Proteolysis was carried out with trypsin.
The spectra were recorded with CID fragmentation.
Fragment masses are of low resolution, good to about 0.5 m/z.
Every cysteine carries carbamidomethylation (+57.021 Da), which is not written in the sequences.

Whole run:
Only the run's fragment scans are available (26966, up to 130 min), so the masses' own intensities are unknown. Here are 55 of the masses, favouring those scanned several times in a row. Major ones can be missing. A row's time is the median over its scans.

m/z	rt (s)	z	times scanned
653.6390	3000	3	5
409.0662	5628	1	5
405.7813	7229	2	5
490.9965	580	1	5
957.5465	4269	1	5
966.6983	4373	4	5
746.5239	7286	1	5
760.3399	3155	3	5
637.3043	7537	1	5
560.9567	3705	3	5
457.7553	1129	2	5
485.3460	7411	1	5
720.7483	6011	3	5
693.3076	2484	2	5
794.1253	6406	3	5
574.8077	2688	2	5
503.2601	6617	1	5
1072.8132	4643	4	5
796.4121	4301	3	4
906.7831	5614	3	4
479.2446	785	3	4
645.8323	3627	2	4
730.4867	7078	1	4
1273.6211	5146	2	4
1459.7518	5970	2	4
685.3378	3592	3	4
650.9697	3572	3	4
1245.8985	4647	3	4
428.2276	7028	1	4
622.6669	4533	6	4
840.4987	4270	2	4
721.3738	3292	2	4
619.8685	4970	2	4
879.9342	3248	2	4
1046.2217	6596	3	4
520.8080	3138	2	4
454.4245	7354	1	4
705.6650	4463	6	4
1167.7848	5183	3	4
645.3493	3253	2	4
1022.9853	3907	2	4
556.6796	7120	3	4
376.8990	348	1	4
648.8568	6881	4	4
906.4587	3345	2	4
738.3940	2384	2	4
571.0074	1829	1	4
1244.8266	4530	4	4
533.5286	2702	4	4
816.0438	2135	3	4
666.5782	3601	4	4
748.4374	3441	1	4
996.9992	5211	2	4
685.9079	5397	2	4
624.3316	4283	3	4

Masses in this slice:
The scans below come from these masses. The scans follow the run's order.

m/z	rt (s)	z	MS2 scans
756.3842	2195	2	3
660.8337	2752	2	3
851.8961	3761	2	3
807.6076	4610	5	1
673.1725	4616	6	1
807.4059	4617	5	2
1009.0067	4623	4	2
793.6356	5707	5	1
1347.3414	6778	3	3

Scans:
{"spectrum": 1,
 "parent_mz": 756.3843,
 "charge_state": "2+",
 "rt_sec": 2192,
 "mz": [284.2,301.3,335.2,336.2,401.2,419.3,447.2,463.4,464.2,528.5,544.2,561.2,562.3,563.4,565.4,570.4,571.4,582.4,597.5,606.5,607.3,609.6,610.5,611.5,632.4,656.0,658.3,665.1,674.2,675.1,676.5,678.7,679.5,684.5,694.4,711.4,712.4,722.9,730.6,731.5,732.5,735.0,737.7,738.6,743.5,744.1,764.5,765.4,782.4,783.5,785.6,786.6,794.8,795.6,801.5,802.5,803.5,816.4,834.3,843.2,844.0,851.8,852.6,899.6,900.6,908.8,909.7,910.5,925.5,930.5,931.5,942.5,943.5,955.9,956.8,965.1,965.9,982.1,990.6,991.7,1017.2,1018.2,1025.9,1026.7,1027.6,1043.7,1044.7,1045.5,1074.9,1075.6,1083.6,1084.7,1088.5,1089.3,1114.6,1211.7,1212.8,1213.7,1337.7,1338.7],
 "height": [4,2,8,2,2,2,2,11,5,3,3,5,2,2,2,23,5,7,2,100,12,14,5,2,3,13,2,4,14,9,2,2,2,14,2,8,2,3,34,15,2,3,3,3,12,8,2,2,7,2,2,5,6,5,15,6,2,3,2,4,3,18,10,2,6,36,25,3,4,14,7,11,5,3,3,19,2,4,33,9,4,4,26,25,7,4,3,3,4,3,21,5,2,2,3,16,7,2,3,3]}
Candidate: SNVPALEACPQK[+42.0106]R
Estimated probability: 99%
Explained peaks: y(10)^2 606.5, y(5) 730.6, y(4) 570.4, y(10) 1211.7, y(6) 801.5, y(5) M+1 731.5, y(7) 930.5, y(11)^2 656.0, b(9) 942.5, b(7) 711.4, y(7) M+1 931.5, b(8) 782.4, b(6) 582.4, y(10) M+1 1212.8, y(6) M+1 802.5, b(9) M+1 943.5, y(4) M+1 571.4, b(9)-NH3 925.5, b(3)-NH3 284.2, y(8) 1043.7, y(9) 1114.6, b(12) 1337.7, y(8) M+1 1044.7, b(6)-NH3 565.4, b(8)-NH3 765.4, b(3) 301.3, b(7)-NH3 694.4, b(8)-H2O 764.5

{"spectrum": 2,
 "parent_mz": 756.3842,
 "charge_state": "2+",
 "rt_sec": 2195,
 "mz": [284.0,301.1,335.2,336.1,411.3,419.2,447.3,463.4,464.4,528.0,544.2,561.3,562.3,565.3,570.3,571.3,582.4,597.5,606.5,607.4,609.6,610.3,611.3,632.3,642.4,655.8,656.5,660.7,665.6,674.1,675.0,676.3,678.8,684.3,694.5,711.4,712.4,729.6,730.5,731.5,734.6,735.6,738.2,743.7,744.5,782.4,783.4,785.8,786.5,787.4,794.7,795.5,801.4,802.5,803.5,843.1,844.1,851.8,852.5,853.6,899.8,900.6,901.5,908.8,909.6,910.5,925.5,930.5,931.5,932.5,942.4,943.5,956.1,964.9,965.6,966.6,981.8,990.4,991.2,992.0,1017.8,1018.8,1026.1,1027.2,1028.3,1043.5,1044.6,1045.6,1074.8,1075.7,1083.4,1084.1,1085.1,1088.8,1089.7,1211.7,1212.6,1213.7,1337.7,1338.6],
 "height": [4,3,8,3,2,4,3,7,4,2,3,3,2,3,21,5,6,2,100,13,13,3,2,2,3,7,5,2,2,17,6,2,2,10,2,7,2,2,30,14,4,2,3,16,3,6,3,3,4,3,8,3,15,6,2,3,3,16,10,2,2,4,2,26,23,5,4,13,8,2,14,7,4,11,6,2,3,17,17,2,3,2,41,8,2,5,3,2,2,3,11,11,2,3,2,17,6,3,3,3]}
The same precursor as scan 1 and at about the same time. Recurring here: that scan's b(12), y(4), y(5), y(6), y(7), y(8), y(10) and y(10)^2.
Candidate: SNVPALEACPQK[+42.0106]R
Estimated probability: 99%
Explained peaks: y(10)^2 606.5, y(5) 730.5, y(4) 570.3, y(10) 1211.7, y(6) 801.4, y(5) M+1 731.5, b(9) 942.4, y(7) 930.5, y(7) M+1 931.5, b(7) 711.4, b(9) M+1 943.5, y(6) M+1 802.5, y(10) M+1 1212.6, b(6) 582.4, b(8) 782.4, y(8) 1043.5, y(4) M+1 571.3, b(9)-NH3 925.5, b(6)-NH3 565.3, b(12) 1337.7, y(8) M+1 1044.6, b(12) M+1 1338.6

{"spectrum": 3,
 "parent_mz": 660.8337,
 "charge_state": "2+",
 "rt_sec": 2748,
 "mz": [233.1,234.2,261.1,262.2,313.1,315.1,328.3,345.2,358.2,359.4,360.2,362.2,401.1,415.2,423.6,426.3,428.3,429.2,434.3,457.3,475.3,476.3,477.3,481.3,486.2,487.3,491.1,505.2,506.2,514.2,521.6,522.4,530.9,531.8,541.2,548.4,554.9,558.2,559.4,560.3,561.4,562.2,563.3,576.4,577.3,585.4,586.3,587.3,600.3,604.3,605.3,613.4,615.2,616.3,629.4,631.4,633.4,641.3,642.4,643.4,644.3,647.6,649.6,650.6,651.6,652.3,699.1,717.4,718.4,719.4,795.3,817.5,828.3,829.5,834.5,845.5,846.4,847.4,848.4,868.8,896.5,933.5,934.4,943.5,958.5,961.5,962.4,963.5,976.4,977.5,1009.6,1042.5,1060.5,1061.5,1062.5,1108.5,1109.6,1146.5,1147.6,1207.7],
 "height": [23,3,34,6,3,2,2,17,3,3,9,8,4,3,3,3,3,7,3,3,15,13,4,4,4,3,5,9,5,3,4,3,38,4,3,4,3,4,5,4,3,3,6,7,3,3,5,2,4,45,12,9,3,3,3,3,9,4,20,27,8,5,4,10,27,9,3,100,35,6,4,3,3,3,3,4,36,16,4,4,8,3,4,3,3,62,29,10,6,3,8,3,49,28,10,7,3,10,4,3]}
Candidate: IFVDEGPSMK[+42.0106]R
Estimated probability: 99%
Explained peaks: y(6) 717.4, y(8) 961.5, y(9) 1060.5, b(5) 604.3, y(9)^2 530.9, y(7) 846.4, y(6) M+1 718.4, b(2) 261.1, y(8) M+1 962.4, y(9) M+1 1061.5, y(5)-NH3 or b(6)-H2O 643.4, precursor-H2O^2 651.6, a(2) 233.1, y(2) 345.2, y(7) M+1 847.4, b(4) 475.3, y(3) 476.3, b(5) M+1 605.3, b(10) 1146.5, b(3) 360.2, b(9) 976.4, y(4) 563.3, b(5)-H2O 586.3, b(8) 845.5, y(3) M+1 477.3, b(10) M+1 1147.6, y(9)-H2O 1042.5, b(4)-H2O 457.3, b(9)-H2O 958.5, y(8)-H2O 943.5, b(9) M+1 977.5, b(5)-H2O M+1 587.3

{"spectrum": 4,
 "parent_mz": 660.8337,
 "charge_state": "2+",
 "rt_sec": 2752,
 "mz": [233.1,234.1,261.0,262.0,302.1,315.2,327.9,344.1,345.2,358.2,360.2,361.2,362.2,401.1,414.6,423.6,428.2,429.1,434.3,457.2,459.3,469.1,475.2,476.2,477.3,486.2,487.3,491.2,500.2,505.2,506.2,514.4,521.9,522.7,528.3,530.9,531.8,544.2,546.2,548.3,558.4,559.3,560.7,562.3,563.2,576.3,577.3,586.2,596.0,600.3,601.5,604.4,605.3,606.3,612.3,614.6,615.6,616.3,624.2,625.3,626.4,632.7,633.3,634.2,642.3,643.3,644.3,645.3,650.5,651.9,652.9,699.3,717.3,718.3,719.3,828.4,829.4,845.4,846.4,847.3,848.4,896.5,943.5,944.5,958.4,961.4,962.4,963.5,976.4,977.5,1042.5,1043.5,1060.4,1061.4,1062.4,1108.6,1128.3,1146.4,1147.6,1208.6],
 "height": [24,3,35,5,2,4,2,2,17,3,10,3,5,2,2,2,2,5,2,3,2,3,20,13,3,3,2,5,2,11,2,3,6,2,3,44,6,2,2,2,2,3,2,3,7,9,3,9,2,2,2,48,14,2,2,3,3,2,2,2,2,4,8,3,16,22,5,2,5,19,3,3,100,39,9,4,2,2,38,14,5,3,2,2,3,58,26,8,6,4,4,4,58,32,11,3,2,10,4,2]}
Same precursor as scan 3 and at about the same time. The peaks in common include scan 3's y(2), y(3), y(4), y(6), y(7), y(8), y(9) and y(9)^2.
Candidate: IFVDEGPSMK[+42.0106]R
Estimated probability: 99%
Explained peaks: y(6) 717.3, y(9) 1060.4, y(8) 961.4, y(10)^2 or b(5) 604.4, y(9)^2 530.9, y(6) M+1 718.3, y(7) 846.4, b(2) 261.0, y(9) M+1 1061.4, y(8) M+1 962.4, a(2) 233.1, b(6)-H2O or y(5)-NH3 643.3, b(4) 475.2, precursor-H2O^2 651.9, y(2) 345.2, y(5)-H2O 642.3, y(7) M+1 847.3, y(3) 476.2, b(10) 1146.4, b(3) 360.2, a(5) 576.3, b(5)-H2O 586.2, a(6) 633.3, y(4) 563.2, b(9) 976.4, y(9)-NH3 1043.5, b(10) M+1 1147.6, y(9)-H2O 1042.5, b(9) M+1 977.5, b(9)-H2O 958.4, b(3) M+1 361.2, b(4)-H2O 457.2, y(3) M+1 477.3, y(6)-H2O 699.3, y(8)-H2O 943.5, y(8)-H2O M+1 944.5, b(8) 845.4

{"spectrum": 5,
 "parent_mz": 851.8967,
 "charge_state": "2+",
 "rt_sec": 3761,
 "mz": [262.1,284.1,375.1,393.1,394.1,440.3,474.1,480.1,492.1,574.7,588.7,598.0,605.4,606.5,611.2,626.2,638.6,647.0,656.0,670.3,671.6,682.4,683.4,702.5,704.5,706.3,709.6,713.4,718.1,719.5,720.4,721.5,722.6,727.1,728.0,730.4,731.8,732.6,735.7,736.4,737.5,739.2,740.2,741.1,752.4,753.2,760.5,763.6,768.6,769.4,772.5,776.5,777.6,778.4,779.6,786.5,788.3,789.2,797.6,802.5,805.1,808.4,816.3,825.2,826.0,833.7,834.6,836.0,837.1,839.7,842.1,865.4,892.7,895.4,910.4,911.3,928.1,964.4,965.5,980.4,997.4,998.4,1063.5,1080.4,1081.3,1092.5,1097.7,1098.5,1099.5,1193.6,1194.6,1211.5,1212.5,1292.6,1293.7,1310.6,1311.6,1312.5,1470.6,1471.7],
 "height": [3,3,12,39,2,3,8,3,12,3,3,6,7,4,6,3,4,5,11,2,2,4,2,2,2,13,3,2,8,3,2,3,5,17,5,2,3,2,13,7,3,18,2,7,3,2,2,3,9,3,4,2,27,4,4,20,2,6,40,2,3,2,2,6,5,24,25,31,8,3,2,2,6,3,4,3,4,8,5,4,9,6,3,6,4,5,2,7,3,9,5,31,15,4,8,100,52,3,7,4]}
Candidate: DLHNMQNGSTLVCTL
Estimated probability: 99%
Explained peaks: b(12) 1310.6, b(12) M+1 1311.6, y(3) 393.1, b(11) 1211.5, b(14)^2 786.5, b(6) 739.2, b(11) M+1 1212.5, b(13)^2 735.7, y(6) 706.3, y(4) 492.1, y(3)-H2O 375.1, b(12)^2 656.0, b(9) 997.4, b(11)-H2O 1193.6, y(9) 964.4, y(4)-H2O 474.1, b(10) 1098.5, b(13) 1470.6, b(10)-H2O 1080.4, b(9) M+1 998.4, b(5) 611.2, y(10) 1092.5, y(9) M+1 965.5, b(8) 910.4, b(12)-H2O 1292.6, b(13) M+1 1471.7, b(9)-NH3 980.4, b(10) M+1 1099.5, b(4) 480.1, b(8) M+1 911.3, y(3) M+1 394.1, b(6) M+1 740.2

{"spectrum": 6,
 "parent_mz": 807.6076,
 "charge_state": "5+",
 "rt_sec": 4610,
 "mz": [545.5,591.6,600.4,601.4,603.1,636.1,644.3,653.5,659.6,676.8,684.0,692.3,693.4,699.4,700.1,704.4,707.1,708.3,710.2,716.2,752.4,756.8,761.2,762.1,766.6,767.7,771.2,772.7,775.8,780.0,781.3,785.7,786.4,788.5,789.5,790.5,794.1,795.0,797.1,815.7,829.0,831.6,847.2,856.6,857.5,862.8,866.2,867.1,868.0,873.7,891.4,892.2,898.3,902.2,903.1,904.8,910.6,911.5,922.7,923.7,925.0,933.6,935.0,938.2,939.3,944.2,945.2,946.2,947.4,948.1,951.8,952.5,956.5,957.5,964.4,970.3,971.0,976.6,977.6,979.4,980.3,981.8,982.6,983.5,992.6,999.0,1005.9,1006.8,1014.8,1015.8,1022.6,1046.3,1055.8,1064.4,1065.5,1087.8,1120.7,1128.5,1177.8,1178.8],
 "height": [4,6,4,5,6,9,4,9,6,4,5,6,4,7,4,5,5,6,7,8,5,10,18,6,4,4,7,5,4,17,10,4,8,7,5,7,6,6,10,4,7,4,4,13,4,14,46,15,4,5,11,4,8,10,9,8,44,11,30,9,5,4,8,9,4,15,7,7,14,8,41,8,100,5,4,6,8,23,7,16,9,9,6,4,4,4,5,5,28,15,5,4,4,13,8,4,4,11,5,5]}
Candidate: IVSEFGRDANDTGSTEVQVALLTAQINHLQGHFAEHK isolated at M+1
Estimated probability: 75%
Explained peaks: y(15)^2 866.2, y(25)^3 910.6, y(16)^2 922.7, y(18)^2 1014.8, y(24)^3 891.4, y(20)^2 or y(31)-H2O^3 1128.5, b(12)^2 653.5

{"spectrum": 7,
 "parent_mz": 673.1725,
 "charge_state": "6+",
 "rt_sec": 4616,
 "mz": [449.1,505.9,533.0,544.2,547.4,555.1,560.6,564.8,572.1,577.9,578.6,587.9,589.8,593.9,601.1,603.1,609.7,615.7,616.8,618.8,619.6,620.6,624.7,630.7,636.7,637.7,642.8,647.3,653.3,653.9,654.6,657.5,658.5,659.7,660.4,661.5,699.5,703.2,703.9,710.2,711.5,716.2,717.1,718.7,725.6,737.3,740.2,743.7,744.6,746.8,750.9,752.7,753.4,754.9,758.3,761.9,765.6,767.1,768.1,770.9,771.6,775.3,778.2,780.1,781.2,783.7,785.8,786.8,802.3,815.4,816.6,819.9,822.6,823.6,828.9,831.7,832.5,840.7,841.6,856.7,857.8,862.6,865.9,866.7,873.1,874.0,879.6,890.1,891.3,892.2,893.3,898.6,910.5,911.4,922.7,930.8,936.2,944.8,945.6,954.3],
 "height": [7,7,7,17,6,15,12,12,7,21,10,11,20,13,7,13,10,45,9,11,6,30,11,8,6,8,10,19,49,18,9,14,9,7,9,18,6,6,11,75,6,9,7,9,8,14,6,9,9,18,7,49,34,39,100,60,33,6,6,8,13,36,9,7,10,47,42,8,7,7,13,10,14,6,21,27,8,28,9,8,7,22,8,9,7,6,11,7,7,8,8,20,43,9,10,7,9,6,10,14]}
Candidate: IVSEFGRDAN[+0.9840]DTGSTEVQVALLTAQINHLQGHFAEHK
Estimated probability: 10%
Other possibilities: IVSEFGRDANDTGSTEVQ[+0.9840]VALLTAQINHLQGHFAEHK, probability 10%; IVSEFGRDANDTGSTEVQVALLTAQINHLQGHFAEHK isolated at M+1, probability 5%
Explained peaks (first sequence): y(20)^3 752.7, y(25)^3 910.5, y(21)^3 785.8

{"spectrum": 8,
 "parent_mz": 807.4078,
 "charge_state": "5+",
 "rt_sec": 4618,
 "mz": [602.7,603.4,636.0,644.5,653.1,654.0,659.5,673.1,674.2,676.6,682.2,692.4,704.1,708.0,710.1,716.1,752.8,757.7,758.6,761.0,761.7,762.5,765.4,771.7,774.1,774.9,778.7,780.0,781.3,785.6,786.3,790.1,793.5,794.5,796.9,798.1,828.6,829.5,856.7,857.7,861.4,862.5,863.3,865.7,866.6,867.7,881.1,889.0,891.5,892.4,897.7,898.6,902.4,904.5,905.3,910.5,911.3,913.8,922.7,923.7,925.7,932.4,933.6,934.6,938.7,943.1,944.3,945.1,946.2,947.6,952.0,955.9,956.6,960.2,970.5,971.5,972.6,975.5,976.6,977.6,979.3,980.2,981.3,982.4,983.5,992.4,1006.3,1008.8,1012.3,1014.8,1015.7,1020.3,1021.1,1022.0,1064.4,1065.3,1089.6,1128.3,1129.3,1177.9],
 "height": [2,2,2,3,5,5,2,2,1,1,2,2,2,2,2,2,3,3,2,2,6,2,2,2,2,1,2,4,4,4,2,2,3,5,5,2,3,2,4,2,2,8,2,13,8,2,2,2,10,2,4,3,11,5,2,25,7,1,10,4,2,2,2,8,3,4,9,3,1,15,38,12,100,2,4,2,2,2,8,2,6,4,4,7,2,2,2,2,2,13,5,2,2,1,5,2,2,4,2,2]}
Candidate: IVSEFGRDANDTGSTEVQVALLTAQINHLQGHFAEHK
Estimated probability: 98%
Explained peaks: y(25)^3 910.5, a(9) 947.6, y(18)^2 1014.8, y(16)^2 922.7, y(24)^3 891.5, b(8) 904.5

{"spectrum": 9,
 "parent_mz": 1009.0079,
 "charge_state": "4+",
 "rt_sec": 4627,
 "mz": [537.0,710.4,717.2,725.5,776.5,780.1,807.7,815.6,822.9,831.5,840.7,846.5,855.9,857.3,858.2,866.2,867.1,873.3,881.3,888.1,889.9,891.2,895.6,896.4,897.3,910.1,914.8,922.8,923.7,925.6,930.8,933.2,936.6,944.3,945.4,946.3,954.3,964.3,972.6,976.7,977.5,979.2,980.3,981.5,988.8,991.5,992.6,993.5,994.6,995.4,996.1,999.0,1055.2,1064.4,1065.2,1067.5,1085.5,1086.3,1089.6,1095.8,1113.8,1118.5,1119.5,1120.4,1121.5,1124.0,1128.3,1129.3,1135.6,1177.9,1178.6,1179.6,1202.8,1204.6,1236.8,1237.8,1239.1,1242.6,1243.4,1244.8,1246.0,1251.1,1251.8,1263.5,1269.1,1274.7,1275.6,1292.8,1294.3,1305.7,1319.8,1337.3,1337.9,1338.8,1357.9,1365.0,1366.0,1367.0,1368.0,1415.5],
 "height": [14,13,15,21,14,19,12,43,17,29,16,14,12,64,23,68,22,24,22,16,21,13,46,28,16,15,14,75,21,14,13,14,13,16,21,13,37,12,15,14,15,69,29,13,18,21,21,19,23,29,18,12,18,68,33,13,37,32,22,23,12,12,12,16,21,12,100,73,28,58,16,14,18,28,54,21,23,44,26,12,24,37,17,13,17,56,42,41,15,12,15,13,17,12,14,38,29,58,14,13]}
Candidate: IVSEFGRDANDTGSTEVQVALLTAQINHLQGHFAEHK
Estimated probability: 99%
Explained peaks: y(20)^2 1128.3, y(17)^2 979.2, y(15)^2 866.2, y(19)^2 1064.4, y(21)^2 1177.9, y(35)^3 1274.7, y(22)^2 1242.6, y(14)^2 815.6, y(23)^2 1292.8, y(25)^2 1365.0, b(18)^2 954.3, b(11) 1204.6, b(21)^2 1095.8, b(10) 1089.6, b(14)^2 725.5, b(23)^2 1202.8, y(26)^2 or b(27)^2 1415.5, b(12) 1305.7

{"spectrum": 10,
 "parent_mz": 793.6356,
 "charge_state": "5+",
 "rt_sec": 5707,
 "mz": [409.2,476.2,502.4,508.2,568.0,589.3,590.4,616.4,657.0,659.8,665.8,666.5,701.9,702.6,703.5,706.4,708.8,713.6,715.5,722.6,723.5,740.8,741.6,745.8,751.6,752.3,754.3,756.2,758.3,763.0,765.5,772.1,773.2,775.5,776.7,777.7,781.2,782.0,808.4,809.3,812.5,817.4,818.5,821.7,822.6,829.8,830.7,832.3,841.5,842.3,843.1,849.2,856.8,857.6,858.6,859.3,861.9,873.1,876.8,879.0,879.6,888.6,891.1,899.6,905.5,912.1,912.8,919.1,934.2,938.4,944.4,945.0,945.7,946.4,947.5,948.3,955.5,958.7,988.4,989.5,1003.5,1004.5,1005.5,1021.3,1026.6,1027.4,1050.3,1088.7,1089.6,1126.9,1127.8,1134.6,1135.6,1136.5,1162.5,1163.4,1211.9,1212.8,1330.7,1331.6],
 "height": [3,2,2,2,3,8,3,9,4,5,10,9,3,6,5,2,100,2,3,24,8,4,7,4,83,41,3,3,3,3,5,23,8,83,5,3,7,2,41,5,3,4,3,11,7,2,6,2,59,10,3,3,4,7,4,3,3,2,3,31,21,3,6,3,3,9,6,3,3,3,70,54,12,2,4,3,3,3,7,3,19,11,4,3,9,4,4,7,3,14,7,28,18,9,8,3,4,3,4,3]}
Candidate: HGPLALIDADMPVIVVAPNNELLEKLKSNIEEVRAR
Estimated probability: 90%
Explained peaks: y(20)^3 775.5, y(19)^3 751.6, y(25)^3 944.4, y(22)^3 841.5, y(21)^3 808.4, y(23)^3 879.0, b(11) 1134.6, b(14)^2 722.6, b(15)^2 772.1, b(10) 1003.5, b(11) M+1 1135.6, y(19)^2 1126.9, b(10) M+1 1004.5, b(16)^2 821.7, b(13)^2 665.8, y(27)^3 1026.6, b(12)^2 616.4, y(24)^3 912.1, y(20)^2 1162.5, b(6) 589.3, b(8) 817.4, b(13) 1330.7, b(6) M+1 590.4, b(13) M+1 1331.6, b(9) 888.6, b(5) 476.2

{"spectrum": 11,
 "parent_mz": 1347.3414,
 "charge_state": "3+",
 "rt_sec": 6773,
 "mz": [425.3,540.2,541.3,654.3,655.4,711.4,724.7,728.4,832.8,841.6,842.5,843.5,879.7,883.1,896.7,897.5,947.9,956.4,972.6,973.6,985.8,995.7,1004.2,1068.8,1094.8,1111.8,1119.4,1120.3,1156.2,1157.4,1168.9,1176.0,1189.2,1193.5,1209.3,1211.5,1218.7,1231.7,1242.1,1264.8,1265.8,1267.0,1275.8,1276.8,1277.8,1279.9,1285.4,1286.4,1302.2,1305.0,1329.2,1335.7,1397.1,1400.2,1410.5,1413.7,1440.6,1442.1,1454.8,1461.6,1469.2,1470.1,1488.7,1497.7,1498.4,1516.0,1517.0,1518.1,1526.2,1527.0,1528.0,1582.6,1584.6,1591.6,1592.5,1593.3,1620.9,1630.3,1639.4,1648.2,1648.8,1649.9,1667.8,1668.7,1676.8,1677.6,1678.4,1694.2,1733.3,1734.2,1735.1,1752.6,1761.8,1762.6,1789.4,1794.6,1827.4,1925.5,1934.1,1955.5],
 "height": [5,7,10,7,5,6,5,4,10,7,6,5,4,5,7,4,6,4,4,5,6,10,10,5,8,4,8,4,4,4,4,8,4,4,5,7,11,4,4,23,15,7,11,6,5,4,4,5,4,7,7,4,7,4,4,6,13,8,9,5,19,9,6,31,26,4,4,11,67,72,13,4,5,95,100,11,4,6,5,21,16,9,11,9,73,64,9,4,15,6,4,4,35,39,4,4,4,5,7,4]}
Candidate: SVNSMGLGIMGGGSLEEALTELETGRADAVVVLENDLHR
Estimated probability: 99%
Explained peaks: y(30)^2 1591.6, y(32)^2 1676.8, y(29)^2 1526.2, y(34)^2 1761.8, y(28)^2 1497.7, y(11) 1264.8, y(31)^2 1648.2, y(27)^2 1469.2, y(33)^2 1733.3, y(11) M+1 1265.8, y(26)^2 1440.6, y(23)^2 1275.8, y(35)^3 1218.7, y(32)-NH3^2 or y(32)-H2O^2 1667.8, y(18)^2 1004.2, y(15)^2 832.8, y(8) 995.7, y(9) 1094.8, y(4) 540.2, y(5) 654.3, y(16)^2 883.1, y(19)^2 1068.8, y(3) 425.3, b(10)-H2O 972.6, b(24)^2 1189.2

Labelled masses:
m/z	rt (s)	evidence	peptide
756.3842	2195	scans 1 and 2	SNVPALEACPQK[+42.0106]R
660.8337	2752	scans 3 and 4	IFVDEGPSMK[+42.0106]R
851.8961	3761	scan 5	DLHNMQNGSTLVCTL
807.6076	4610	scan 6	IVSEFGRDANDTGSTEVQVALLTAQINHLQGHFAEHK isolated at M+1 (uncertain)
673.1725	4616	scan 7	IVSEFGRDAN[+0.9840]DTGSTEVQVALLTAQINHLQGHFAEHK (only a guess)
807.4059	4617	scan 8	IVSEFGRDANDTGSTEVQVALLTAQINHLQGHFAEHK
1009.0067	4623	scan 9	IVSEFGRDANDTGSTEVQVALLTAQINHLQGHFAEHK
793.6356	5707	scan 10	HGPLALIDADMPVIVVAPNNELLEKLKSNIEEVRAR
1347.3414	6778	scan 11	SVNSMGLGIMGGGSLEEALTELETGRADAVVVLENDLHR